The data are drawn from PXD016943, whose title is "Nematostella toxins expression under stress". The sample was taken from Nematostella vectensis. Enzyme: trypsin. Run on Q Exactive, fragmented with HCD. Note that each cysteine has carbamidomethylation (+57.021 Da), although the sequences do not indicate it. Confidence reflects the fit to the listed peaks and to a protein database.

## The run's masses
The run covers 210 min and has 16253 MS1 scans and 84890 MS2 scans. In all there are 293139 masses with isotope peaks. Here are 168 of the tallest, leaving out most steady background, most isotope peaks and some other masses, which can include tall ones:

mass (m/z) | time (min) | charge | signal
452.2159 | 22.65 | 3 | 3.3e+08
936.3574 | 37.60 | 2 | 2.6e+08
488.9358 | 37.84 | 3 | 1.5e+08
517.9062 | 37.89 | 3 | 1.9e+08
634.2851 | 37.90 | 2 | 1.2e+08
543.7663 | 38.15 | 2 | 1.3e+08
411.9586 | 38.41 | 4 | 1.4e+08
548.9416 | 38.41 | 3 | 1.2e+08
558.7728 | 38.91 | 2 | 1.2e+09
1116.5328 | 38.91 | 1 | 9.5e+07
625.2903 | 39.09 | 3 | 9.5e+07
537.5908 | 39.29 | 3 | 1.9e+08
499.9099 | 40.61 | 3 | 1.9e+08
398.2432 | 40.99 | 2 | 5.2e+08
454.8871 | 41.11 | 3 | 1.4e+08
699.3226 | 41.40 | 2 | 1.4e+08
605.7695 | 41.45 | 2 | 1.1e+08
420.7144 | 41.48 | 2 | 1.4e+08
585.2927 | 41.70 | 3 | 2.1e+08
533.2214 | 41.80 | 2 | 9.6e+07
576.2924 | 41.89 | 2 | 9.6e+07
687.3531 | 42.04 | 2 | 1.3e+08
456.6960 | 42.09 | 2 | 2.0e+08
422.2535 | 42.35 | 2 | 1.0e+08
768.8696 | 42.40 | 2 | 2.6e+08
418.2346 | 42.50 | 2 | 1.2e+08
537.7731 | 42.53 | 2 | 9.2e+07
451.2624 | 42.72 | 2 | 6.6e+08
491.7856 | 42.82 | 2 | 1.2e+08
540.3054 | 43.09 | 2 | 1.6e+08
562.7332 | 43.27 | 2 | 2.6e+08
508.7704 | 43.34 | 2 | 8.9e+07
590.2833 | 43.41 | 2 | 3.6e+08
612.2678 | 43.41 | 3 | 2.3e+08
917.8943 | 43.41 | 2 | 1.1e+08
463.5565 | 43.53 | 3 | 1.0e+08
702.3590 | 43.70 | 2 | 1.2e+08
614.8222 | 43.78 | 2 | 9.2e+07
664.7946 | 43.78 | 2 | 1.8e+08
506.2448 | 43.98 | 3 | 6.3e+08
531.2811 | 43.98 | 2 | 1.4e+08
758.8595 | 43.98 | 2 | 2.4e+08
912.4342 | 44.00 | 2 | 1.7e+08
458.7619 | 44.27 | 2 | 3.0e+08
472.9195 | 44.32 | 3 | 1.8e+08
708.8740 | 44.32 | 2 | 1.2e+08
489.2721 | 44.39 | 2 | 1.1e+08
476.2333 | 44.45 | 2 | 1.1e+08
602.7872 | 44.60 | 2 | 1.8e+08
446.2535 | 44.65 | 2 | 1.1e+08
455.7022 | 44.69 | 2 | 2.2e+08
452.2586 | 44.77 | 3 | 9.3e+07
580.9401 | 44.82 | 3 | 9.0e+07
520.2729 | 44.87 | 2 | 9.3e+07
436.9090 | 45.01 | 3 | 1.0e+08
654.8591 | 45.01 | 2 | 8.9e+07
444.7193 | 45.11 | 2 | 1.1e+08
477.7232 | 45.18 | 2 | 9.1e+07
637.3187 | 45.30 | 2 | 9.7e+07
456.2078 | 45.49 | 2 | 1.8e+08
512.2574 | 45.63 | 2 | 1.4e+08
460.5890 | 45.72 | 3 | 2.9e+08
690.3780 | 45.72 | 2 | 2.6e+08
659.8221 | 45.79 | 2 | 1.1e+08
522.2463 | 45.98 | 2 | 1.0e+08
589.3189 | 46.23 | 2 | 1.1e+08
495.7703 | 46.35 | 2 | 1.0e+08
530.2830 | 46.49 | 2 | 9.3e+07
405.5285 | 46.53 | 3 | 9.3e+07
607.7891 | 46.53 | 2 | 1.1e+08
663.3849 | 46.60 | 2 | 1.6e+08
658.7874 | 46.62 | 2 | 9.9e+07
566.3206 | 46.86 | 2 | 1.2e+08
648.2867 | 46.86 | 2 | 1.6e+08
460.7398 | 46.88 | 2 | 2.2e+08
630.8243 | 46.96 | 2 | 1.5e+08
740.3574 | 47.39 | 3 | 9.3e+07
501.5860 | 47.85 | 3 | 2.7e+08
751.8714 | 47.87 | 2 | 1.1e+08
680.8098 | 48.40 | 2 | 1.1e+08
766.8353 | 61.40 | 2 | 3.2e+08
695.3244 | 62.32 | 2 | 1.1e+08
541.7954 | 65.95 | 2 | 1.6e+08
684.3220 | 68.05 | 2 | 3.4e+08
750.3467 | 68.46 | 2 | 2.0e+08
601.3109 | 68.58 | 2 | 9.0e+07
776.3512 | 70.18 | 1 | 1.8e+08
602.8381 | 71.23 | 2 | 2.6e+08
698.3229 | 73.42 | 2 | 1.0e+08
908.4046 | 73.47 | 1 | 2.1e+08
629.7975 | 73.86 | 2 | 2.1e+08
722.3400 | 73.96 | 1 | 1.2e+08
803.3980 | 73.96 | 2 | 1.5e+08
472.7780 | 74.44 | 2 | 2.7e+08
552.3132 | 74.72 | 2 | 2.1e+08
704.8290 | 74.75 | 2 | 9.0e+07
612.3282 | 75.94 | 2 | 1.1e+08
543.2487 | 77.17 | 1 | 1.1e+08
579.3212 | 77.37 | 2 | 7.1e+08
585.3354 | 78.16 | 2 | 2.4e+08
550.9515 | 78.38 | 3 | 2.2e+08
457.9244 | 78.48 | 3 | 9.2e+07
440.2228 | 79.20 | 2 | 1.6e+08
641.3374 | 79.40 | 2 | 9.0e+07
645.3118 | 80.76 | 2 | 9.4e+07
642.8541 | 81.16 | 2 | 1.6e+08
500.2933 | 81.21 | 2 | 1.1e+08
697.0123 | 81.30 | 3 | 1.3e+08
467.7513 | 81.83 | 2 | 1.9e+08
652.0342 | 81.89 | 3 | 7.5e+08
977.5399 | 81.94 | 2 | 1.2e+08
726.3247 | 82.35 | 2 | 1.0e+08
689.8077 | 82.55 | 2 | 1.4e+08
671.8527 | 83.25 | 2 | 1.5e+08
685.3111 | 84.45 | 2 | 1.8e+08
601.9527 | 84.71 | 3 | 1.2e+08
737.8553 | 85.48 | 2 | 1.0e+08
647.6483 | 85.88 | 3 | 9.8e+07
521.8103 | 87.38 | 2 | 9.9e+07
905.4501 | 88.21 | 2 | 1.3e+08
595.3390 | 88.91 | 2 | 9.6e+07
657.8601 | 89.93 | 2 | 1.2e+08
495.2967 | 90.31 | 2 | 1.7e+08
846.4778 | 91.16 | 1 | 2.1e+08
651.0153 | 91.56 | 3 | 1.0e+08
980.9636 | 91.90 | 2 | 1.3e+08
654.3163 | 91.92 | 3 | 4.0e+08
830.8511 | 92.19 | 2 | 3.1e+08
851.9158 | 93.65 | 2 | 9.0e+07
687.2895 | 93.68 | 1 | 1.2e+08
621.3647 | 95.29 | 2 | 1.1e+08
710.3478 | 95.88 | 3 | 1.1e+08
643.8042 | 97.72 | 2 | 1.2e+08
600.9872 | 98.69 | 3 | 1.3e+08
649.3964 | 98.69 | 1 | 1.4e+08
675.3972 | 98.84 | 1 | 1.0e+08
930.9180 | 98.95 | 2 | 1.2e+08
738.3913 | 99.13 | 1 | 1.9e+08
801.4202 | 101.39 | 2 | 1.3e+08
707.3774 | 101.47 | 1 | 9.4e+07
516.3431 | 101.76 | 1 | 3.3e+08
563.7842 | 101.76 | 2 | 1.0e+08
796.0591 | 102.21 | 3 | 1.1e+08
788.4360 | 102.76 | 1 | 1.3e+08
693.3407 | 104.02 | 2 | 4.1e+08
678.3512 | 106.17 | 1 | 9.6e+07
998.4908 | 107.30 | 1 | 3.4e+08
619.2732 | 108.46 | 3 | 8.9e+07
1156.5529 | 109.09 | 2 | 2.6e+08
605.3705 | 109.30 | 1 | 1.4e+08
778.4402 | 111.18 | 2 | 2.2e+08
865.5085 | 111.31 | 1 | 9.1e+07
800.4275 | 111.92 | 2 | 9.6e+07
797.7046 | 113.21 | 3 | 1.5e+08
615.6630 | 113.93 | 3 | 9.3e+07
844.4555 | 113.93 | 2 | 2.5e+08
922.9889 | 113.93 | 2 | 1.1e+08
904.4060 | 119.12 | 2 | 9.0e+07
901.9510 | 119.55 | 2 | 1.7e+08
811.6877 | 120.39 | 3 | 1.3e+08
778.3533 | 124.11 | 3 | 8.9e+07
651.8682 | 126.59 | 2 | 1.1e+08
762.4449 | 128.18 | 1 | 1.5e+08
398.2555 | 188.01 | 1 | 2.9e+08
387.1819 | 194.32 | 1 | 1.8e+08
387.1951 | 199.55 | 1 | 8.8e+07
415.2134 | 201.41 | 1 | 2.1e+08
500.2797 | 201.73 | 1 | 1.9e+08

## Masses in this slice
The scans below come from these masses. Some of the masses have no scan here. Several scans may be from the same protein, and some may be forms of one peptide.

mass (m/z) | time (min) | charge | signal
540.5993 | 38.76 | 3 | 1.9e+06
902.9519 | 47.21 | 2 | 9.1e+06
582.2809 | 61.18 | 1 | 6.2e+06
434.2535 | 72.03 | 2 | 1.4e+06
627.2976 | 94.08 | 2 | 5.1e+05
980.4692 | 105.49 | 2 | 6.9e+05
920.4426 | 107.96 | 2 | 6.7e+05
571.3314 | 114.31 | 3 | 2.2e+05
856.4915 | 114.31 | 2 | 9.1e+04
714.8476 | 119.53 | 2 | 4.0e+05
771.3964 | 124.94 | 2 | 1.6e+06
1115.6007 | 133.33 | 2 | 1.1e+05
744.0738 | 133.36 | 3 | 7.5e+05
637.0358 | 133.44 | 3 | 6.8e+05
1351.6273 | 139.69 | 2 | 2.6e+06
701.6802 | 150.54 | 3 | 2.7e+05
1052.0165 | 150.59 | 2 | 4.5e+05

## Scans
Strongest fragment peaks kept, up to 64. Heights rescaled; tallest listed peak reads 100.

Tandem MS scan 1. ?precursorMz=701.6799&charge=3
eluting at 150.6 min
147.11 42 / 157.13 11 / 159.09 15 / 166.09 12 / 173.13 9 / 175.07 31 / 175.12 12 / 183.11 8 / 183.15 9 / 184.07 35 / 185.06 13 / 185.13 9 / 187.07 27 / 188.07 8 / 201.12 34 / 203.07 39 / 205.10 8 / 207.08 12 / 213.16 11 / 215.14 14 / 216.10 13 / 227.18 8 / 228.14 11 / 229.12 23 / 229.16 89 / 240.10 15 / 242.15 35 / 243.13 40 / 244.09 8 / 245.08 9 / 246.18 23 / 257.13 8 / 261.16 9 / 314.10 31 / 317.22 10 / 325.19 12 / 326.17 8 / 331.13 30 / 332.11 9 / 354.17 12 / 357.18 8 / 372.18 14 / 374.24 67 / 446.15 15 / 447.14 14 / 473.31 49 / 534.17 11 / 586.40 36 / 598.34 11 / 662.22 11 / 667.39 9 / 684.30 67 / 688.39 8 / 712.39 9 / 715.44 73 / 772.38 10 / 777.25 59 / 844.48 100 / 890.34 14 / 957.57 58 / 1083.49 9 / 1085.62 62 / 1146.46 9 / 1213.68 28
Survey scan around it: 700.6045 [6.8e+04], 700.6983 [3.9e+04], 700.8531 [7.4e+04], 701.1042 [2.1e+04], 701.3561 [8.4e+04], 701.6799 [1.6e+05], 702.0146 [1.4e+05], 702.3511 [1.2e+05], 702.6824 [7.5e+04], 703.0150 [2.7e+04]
Candidates:
- DSEDSQDIQGALEELVGAVK - 99%
Peak labels: y1 at 147.11 | internal AL-CO at 157.13 | a2 at 175.07 | b2-H2O at 185.06 | internal AL at 185.13 | internal DI-CO at 201.12 | b2 at 203.07 | internal LV at 213.16 | internal LE-CO at 215.14 | internal SQ at 216.10 | internal VGA at 228.14 | internal DI at 229.12 | y2-NH3 at 229.16 | internal IQ at 242.15 | internal LE at 243.13 | internal QD at 244.09 | internal ED at 245.08 | y2 at 246.18 | internal QGA at 257.13 | b3-H2O at 314.10 | y3 at 317.22 | internal DSQ at 331.13 | b3 at 332.11 | internal QDI at 357.18 | internal LEE at 372.18 | y4 at 374.24 | internal DSQD at 446.15 | b4 at 447.14 | y5 at 473.31 | b5 at 534.17 | y6 at 586.40 | y12-H2O^2+ at 598.34 | b6 at 662.22 | y14-H2O^2+ at 712.39 | y7 at 715.44 | b7 at 777.25 | y8 at 844.48 | b8 at 890.34 | y9 at 957.57 | y11 at 1085.62 | b11 at 1146.46 | y12 at 1213.68

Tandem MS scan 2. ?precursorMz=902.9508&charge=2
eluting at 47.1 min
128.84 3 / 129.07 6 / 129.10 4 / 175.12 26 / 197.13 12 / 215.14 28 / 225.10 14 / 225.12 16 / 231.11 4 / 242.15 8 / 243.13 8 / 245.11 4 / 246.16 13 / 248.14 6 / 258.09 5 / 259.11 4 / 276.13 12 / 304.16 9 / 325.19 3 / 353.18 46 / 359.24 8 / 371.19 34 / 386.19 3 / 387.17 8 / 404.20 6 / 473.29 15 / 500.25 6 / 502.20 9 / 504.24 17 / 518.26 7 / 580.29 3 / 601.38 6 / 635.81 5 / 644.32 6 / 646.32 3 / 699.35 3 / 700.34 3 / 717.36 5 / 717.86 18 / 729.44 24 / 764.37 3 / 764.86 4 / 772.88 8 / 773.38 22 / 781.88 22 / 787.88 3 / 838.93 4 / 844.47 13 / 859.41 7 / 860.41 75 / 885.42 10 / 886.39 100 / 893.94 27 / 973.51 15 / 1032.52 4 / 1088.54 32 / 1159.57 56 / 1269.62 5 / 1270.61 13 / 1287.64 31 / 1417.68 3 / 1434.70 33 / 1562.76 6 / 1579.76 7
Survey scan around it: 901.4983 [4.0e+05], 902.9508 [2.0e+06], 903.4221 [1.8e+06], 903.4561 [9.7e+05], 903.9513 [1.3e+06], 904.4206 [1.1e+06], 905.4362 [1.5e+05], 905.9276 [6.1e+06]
Candidates: no confident match

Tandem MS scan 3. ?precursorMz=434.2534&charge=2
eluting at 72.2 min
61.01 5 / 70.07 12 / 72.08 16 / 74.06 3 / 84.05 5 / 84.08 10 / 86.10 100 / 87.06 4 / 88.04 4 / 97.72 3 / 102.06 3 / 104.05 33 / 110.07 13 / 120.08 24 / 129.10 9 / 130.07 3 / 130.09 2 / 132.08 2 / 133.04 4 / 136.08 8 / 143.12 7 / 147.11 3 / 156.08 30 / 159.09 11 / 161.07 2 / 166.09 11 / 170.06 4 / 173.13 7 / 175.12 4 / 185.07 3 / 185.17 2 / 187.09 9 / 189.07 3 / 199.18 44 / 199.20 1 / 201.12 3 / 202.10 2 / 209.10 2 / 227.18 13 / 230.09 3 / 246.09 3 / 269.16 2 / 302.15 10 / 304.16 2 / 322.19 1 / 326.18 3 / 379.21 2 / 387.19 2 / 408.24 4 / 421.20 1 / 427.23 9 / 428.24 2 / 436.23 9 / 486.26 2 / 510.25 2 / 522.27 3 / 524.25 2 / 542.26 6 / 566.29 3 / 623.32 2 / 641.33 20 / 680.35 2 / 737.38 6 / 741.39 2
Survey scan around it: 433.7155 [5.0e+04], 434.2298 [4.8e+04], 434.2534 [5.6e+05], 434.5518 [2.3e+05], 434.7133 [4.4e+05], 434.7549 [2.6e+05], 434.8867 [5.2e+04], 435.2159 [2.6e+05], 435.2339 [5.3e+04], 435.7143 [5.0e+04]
Candidates:
- LIVDTGLH - 99%
Peak labels: imm V at 72.08 | imm T at 74.06 | imm L/I at 86.10 | imm D at 88.04 | imm H at 110.07 | y1 at 156.08 | a2 at 199.18 | b2 at 227.18 | y2 at 269.16 | y3 at 326.18 | internal DTGL at 387.19 | y4 at 427.23 | y5-H2O at 524.25 | y5 at 542.26 | y6-H2O at 623.32 | y6 at 641.33

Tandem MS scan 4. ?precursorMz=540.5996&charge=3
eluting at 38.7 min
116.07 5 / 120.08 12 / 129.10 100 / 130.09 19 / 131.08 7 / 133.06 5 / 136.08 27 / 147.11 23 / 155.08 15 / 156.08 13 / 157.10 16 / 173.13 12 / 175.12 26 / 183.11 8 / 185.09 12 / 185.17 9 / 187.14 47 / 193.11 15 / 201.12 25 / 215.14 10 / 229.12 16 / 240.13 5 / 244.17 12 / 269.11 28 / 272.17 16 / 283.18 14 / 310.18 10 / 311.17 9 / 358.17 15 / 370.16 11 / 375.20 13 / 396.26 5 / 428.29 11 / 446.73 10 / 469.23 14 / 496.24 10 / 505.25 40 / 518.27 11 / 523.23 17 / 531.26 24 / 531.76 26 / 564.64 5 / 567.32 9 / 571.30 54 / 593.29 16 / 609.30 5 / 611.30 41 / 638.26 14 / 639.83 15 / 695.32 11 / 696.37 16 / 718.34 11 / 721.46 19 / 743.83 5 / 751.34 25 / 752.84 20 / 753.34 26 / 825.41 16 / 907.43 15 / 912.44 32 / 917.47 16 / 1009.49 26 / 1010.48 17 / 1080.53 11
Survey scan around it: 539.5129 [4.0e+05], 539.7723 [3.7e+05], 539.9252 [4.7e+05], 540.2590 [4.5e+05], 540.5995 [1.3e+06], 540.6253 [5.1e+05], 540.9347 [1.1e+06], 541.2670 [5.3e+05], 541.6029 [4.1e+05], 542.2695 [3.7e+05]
Candidates:
- HMTVAAPSEEEKYK - 99%
Peak labels: y1-H2O at 129.10 | y1-NH3 at 130.09 | imm Y at 136.08 | y1 at 147.11 | internal AAP at 240.13 | b2 at 269.11 | y2 at 310.18 | b3 at 370.16 | b4 at 469.23 | y8-H2O^2+ at 496.24 | y8^2+ at 505.25 | y9-H2O^2+ at 531.76 | y4 at 567.32 | b6-H2O at 593.29 | b6 at 611.30 | y5 at 696.37 | y6 at 825.41 | y7 at 912.44 | y8 at 1009.49 | y9 at 1080.53

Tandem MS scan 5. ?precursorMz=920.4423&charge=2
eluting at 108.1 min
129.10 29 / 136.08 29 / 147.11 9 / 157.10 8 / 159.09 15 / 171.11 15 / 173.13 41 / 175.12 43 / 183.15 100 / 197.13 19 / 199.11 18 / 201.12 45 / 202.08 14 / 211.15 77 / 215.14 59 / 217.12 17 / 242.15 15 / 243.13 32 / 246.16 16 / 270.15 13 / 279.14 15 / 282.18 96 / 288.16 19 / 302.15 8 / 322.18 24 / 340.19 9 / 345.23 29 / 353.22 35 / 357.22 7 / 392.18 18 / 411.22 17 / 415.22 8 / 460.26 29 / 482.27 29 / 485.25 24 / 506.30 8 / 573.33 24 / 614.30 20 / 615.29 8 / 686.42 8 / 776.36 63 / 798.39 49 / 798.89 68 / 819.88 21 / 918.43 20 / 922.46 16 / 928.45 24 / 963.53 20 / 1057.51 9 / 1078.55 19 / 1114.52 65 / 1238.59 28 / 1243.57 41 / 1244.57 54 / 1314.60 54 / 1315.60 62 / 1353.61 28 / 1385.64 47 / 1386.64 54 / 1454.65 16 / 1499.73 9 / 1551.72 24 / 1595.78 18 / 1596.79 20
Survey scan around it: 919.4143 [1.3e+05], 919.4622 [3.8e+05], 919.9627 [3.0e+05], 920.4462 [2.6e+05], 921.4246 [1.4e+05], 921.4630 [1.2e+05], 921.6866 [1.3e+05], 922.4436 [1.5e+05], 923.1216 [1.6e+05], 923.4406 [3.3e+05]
Candidates:
- SLSPTDCDYNLLDVAR via the M+1 peak - 99%
Peak labels: imm Y at 136.08 | a2 at 173.13 | y1 at 175.12 | b2 at 201.12 | y2 at 246.16 | b3-H2O at 270.15 | b3 at 288.16 | y3 at 345.23 | y4 at 460.26 | y8^2+ at 482.27 | y5 at 573.33 | y6 at 686.42 | y13^2+ at 776.36 | y14^2+ at 819.88 | y8 at 963.53 | y9 at 1078.55 | y10 at 1238.59 | y11 at 1353.61 | y12 at 1454.65 | y13 at 1551.72

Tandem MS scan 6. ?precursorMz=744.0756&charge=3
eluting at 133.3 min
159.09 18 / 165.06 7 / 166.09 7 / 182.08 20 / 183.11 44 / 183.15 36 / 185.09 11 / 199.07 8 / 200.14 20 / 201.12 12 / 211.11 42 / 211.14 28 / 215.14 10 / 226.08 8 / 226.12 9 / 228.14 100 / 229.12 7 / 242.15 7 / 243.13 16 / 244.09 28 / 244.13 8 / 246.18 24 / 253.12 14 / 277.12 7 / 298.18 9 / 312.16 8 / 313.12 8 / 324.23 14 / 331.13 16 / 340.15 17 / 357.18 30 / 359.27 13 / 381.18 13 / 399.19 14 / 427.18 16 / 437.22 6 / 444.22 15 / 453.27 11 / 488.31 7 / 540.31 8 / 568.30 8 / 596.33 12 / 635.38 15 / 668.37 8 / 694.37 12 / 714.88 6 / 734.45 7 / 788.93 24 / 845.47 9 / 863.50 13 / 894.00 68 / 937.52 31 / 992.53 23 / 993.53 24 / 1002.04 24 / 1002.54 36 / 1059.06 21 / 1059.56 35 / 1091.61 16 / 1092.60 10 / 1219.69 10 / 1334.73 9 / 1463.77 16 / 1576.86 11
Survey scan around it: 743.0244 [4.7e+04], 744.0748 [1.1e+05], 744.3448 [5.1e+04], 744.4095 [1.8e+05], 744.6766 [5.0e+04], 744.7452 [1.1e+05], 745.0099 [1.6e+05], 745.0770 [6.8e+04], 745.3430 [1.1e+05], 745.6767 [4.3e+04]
Candidates:
- LNESPILEDKVEEVFELVK - 99%
Peak labels: internal PI-CO at 183.15 | internal SP at 185.09 | a2 at 200.14 | internal VE-CO at 201.12 | b2-NH3 at 211.11 | internal PI at 211.14 | internal LE-CO at 215.14 | internal NE-H2O at 226.08 | b2 at 228.14 | internal VE at 229.12 | internal LE at 243.13 | internal NE at 244.09 | internal DK at 244.13 | y2 at 246.18 | internal FE at 277.12 | internal SPI at 298.18 | internal NES-H2O at 313.12 | internal PIL at 324.23 | internal NES at 331.13 | b3-NH3 at 340.15 | b3 at 357.18 | y3 at 359.27 | b4 at 444.22 | internal PILE at 453.27 | y4 at 488.31 | internal PILED at 568.30 | y5 at 635.38 | y6 at 734.45 | y13^2+ at 788.93 | y7 at 863.50 | y15^2+ at 894.00 | y16^2+ at 937.52 | y8 at 992.53 | y17-NH3^2+ at 993.53 | y17^2+ at 1002.04 | y17^2+ 13C at 1002.54 | y18^2+ at 1059.06 | y18^2+ 13C at 1059.56 | y9 at 1091.61 | y10 at 1219.69 | y11 at 1334.73 | y12 at 1463.77 | y13 at 1576.86

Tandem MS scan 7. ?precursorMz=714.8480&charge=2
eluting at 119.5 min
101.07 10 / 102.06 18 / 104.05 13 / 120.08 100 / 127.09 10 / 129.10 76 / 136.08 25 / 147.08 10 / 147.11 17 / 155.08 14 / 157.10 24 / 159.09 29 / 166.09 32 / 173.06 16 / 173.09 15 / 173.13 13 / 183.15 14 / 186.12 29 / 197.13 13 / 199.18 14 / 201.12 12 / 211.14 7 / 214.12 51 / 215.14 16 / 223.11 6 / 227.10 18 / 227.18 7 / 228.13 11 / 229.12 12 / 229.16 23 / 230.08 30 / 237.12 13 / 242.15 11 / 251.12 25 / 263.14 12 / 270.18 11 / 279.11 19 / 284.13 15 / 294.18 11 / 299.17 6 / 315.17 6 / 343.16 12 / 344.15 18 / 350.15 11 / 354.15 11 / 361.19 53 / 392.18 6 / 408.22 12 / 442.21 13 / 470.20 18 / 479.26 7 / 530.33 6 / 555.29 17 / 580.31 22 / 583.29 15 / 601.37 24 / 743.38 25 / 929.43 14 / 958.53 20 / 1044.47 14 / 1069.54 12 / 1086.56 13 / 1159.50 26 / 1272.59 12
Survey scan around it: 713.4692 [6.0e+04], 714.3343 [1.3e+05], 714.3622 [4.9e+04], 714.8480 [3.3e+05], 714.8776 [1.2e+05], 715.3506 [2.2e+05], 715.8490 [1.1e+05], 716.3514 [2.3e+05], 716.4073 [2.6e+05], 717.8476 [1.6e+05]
Candidates:
- GVLDDWYTANFK - 99%
Peak labels: imm F at 120.08 | a2 at 129.10 | imm Y at 136.08 | y1 at 147.11 | b2 at 157.10 | imm W at 159.09 | b3 at 270.18 | y2 at 294.18 | internal LDD at 344.15 | y3 at 408.22 | y4 at 479.26 | y5 at 580.31 | y6 at 743.38 | y7 at 929.43 | y8 at 1044.47 | y9 at 1159.50 | y10 at 1272.59

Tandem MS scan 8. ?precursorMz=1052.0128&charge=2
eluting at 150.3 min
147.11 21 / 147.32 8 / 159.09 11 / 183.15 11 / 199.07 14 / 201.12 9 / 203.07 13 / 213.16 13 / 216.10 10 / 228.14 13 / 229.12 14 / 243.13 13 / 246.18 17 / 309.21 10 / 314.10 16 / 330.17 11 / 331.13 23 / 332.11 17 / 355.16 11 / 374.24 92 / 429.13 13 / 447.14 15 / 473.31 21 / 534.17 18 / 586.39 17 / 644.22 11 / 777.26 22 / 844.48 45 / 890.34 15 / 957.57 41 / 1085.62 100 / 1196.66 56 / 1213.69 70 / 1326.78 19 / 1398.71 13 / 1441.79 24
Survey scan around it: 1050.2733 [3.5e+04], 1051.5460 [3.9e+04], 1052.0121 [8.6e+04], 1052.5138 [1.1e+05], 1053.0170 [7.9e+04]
The same neutral mass as scan 1, at another charge and at about the same time. Recurring here: scan 1's y2, y4, y5, y6, y8, y9, y11 and y12.
Candidates:
- DSEDSQDIQGALEELVGAVK - 99%
Peak labels: y1 at 147.11 | internal DI-CO at 201.12 | b2 at 203.07 | internal LV at 213.16 | internal SQ at 216.10 | internal VGA at 228.14 | internal DI at 229.12 | internal LE at 243.13 | y2 at 246.18 | b3-H2O at 314.10 | internal DSQ at 331.13 | b3 at 332.11 | y4 at 374.24 | b4-H2O at 429.13 | b4 at 447.14 | y5 at 473.31 | b5 at 534.17 | y6 at 586.39 | b6-H2O at 644.22 | b7 at 777.26 | y8 at 844.48 | b8 at 890.34 | y9 at 957.57 | y11 at 1085.62 | y12-NH3 at 1196.66 | y12 at 1213.69 | y13 at 1326.78 | y14 at 1441.79

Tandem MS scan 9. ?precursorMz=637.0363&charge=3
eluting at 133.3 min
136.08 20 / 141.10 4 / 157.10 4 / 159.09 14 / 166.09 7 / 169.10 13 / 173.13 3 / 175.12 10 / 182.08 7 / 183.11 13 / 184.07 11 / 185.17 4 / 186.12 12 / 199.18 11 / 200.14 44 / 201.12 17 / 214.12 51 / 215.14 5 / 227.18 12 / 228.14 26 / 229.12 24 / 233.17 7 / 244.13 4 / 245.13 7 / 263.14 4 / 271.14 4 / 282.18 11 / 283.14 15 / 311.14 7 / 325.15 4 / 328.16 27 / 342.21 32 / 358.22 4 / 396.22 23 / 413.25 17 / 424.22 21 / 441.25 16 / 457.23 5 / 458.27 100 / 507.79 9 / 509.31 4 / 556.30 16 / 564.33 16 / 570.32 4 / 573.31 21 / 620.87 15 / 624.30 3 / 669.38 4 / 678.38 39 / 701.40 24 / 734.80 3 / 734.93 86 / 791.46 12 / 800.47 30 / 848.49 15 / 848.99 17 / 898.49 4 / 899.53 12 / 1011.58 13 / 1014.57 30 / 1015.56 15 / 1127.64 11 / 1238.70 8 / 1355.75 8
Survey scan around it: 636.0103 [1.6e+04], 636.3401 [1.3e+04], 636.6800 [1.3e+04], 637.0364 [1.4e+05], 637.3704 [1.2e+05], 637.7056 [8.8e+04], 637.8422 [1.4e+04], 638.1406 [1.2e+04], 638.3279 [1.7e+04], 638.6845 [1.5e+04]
Candidates:
- GGVNIIDLLDVVKDPVSR - 99%
Peak labels: internal GV at 157.10 | y1 at 175.12 | a3 at 186.12 | internal II-CO at 199.18 | internal NI-CO at 200.14 | internal ID-CO at 201.12 | b3 at 214.12 | internal II at 227.18 | internal NI at 228.14 | internal ID at 229.12 | internal KD at 244.13 | internal GVN at 271.14 | b4-NH3 at 311.14 | b4 at 328.16 | internal IID at 342.21 | a5 at 413.25 | b5-NH3 at 424.22 | b5 at 441.25 | internal DLLD at 457.23 | y4 at 458.27 | y9^2+ at 507.79 | y10^2+ at 564.33 | y5 at 573.31 | y11^2+ at 620.87 | y12-H2O^2+ at 669.38 | y12^2+ at 678.38 | y6 at 701.40 | y13^2+ at 734.93 | y14^2+ at 791.46 | y7 at 800.47 | y15^2+ at 848.49 | y15^2+ 13C at 848.99 | y8 at 899.53 | y9 at 1014.57 | y10 at 1127.64 | y12 at 1355.75

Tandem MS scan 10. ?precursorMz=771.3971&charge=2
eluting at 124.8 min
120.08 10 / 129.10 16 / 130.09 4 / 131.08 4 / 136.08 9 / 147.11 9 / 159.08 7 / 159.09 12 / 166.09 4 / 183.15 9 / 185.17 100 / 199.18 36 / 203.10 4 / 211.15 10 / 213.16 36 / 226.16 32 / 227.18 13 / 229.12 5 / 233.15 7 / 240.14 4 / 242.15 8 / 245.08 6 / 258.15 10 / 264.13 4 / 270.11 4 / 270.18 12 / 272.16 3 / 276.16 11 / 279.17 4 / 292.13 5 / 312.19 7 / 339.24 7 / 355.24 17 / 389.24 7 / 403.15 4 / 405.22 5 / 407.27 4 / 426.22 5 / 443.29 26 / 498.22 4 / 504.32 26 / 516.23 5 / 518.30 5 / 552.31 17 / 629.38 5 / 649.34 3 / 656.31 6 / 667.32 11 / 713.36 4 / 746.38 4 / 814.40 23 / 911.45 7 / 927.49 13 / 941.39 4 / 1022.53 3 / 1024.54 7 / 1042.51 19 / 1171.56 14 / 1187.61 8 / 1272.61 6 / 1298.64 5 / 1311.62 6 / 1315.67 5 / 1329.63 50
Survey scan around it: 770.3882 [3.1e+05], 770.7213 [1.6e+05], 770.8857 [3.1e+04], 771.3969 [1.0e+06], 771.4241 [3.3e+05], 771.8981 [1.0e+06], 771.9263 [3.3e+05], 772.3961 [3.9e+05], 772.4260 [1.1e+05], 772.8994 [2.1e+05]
Candidates:
- VLGTEDLFDYIEK - 99%
Peak labels: imm F at 120.08 | y1-H2O at 129.10 | y1-NH3 at 130.09 | internal GT-CO at 131.08 | imm Y at 136.08 | y1 at 147.11 | internal GT at 159.08 | a2 at 185.17 | b2 at 213.16 | internal DL at 229.12 | internal ED at 245.08 | y2-H2O at 258.15 | b3 at 270.18 | internal LGT at 272.16 | y2 at 276.16 | y3 at 389.24 | internal GTED at 403.15 | y4 at 552.31 | y11-H2O^2+ at 656.31 | y6 at 814.40 | y7 at 927.49 | y8 at 1042.51 | y9 at 1171.56 | y10 at 1272.61 | y11-H2O at 1311.62 | y11 at 1329.63

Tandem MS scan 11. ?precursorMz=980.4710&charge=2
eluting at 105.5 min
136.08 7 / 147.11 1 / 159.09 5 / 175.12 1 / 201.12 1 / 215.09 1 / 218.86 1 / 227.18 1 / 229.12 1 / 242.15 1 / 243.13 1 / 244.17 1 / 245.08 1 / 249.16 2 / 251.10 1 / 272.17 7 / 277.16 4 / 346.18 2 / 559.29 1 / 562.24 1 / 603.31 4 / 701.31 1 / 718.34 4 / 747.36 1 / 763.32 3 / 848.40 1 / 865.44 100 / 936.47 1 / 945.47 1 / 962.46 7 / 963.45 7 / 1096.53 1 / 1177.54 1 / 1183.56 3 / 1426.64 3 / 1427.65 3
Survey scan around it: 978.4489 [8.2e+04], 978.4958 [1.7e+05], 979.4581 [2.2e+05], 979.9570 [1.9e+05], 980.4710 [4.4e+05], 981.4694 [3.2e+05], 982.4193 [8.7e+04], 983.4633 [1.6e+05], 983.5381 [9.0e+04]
Candidates:
- MTLWDQSFTTSTGTEPR via the M+2 peak - 90%
Peak labels: imm W at 159.09 | y1 at 175.12 | b2-H2O at 215.09 | y2 at 272.17 | b3 at 346.18 | y5 at 559.29 | y7 at 747.36 | y8 at 848.40 | y10 at 1096.53 | y11 at 1183.56 | y13 at 1426.64 | y13 13C at 1427.65

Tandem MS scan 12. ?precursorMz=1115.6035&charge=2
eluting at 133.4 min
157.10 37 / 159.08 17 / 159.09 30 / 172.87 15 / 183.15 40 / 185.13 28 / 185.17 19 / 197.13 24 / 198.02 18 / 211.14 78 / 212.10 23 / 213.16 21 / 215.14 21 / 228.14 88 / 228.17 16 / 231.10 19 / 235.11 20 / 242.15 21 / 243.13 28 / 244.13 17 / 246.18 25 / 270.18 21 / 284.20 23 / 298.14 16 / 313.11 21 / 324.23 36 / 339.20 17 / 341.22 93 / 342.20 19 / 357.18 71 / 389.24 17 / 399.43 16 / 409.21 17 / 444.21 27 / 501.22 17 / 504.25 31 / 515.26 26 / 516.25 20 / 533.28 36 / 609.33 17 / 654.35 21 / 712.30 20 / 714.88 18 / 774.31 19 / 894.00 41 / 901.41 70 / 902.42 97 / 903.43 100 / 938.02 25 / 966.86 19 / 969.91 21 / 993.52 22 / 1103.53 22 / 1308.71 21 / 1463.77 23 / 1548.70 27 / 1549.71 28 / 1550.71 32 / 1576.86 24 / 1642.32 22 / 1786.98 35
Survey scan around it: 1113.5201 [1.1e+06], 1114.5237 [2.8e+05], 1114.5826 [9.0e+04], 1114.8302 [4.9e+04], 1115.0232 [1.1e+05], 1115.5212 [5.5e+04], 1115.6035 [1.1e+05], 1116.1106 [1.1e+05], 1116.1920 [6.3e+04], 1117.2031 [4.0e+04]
The same neutral mass as scan 6, in a different charge state and at about the same time. Shared peaks include scan 6's b2, b3, b4, y2, y12, y13 and y15^2+.
Candidates:
- LNESPILEDKVEEVFELVK - 90%
Peak labels: b2 at 228.14 | y2 at 246.18 | internal PIL at 324.23 | internal ELV at 342.20 | b3 at 357.18 | b4 at 444.21 | b6 at 654.35 | y15^2+ at 894.00 | y17-NH3^2+ at 993.52 | y12 at 1463.77 | y13 at 1576.86 | y15 at 1786.98

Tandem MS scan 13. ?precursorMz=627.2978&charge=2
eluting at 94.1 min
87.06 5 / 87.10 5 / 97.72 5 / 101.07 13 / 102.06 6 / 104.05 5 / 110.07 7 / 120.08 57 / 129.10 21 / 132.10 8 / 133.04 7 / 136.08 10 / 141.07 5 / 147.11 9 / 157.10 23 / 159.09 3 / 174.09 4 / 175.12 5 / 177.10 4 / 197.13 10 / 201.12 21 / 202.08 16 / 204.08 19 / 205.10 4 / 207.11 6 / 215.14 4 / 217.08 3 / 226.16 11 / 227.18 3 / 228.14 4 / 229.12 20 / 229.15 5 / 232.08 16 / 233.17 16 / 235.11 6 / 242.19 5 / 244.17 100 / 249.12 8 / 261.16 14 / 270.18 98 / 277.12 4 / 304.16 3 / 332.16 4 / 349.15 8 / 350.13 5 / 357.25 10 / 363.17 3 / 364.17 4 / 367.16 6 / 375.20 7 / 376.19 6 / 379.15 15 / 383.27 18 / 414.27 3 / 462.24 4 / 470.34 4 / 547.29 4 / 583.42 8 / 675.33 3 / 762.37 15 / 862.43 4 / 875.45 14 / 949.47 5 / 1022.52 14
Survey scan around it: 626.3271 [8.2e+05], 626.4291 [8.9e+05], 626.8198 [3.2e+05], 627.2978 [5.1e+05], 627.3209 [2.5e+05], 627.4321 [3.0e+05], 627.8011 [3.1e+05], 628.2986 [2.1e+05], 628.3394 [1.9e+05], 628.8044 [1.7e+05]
Candidates:
- CAFLSELEER - 95%
Peak labels: imm E at 102.06 | imm F at 120.08 | a1 at 133.04 | y1 at 175.12 | a2 at 204.08 | b2 at 232.08 | y2 at 304.16 | b3 at 379.15 | y5 at 675.33 | y6 at 762.37 | y7 at 875.45 | y8 at 1022.52

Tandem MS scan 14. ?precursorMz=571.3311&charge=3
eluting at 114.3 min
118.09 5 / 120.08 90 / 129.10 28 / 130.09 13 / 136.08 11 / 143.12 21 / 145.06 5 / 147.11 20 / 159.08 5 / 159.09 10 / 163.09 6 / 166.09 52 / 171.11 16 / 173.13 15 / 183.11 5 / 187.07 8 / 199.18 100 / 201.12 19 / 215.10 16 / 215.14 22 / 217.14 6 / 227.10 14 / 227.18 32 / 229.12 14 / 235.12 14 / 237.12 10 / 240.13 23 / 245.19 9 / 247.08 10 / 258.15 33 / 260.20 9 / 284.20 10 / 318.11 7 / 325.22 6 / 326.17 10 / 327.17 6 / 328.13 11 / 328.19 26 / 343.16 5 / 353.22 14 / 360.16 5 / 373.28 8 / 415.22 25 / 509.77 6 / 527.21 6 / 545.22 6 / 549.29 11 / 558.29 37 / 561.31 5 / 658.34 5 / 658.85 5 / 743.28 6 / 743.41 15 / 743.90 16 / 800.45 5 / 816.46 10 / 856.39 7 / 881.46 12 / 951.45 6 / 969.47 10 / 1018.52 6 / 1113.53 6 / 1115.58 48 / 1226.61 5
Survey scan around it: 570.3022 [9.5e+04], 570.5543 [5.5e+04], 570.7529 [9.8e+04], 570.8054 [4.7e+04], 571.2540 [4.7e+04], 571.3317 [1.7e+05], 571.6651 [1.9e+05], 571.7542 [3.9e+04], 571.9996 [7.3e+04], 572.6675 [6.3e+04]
Candidates:
- LLGISLPHTEYDLLK - 99%
Peak labels: y1-H2O at 129.10 | y1-NH3 at 130.09 | imm Y at 136.08 | y1 at 147.11 | a2 at 199.18 | b2 at 227.18 | internal GIS-H2O at 240.13 | internal GIS at 258.15 | y2 at 260.20 | b3 at 284.20 | y3 at 373.28 | y8^2+ at 509.77 | y9-H2O^2+ at 549.29 | y9^2+ at 558.29 | y7 at 881.46 | y8 at 1018.52 | y9 at 1115.58

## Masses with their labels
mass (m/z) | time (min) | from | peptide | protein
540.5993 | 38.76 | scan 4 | HMTVAAPSEEEKYK | FERM, RhoGEF and pleckstrin domain-containing protein 2 (A7SRN5)
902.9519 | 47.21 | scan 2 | unlabelled | -
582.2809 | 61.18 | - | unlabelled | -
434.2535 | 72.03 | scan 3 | LIVDTGLH | DUF885 domain-containing protein (A7SY04)
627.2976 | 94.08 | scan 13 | CAFLSELEER | FERM, RhoGEF and pleckstrin domain-containing protein 2 (A7SRN5)
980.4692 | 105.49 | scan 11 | MTLWDQSFTTSTGTEPR via the M+2 peak | FERM, RhoGEF and pleckstrin domain-containing protein 2 (A7SRN5)
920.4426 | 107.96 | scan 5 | SLSPTDCDYNLLDVAR via the M+1 peak | FERM, RhoGEF and pleckstrin domain-containing protein 2 (A7SRN5)
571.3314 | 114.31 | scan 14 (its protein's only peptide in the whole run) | LLGISLPHTEYDLLK | APCDD1 domain-containing protein (A7SK84) (rests on one peptide)
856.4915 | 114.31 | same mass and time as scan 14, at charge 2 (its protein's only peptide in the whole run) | LLGISLPHTEYDLLK | APCDD1 domain-containing protein (A7SK84) (rests on one peptide)
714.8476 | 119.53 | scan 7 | GVLDDWYTANFK | DUF885 domain-containing protein (A7SY04)
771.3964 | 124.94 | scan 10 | VLGTEDLFDYIEK | non-specific serine/threonine protein kinase (A7S3V6)
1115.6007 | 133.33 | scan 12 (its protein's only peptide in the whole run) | LNESPILEDKVEEVFELVK | Pre-mRNA-processing factor 39 (A7SSQ6) (rests on one peptide)
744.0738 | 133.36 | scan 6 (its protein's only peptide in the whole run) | LNESPILEDKVEEVFELVK | Pre-mRNA-processing factor 39 (A7SSQ6) (rests on one peptide)
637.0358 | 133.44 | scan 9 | GGVNIIDLLDVVKDPVSR | non-specific serine/threonine protein kinase (A7S3V6)
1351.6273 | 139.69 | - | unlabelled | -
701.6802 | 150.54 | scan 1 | DSEDSQDIQGALEELVGAVK | FERM, RhoGEF and pleckstrin domain-containing protein 2 (A7SRN5)
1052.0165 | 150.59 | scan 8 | DSEDSQDIQGALEELVGAVK | FERM, RhoGEF and pleckstrin domain-containing protein 2 (A7SRN5)

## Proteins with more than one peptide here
- Scans 1, 4, 5, 8, 11 and 13: 5 peptides of FERM, RhoGEF and pleckstrin domain-containing protein 2 (NEMVEDRAFT_v1g216385, A7SRN5). These scans cover residues 190-205, 753-779, 863-882 and 990-1003 of its 1253 residues.
- Scans 3 and 7: 2 peptides of DUF885 domain-containing protein (NEMVEDRAFT_v1g219291, A7SY04). These scans cover residues 283-294 and 655-662 of its 795 residues.
- Scans 9 and 10: 2 peptides of non-specific serine/threonine protein kinase (NEMVEDRAFT_v1g166091, A7S3V6). These scans cover residues 91-108 and 249-261 of its 371 residues.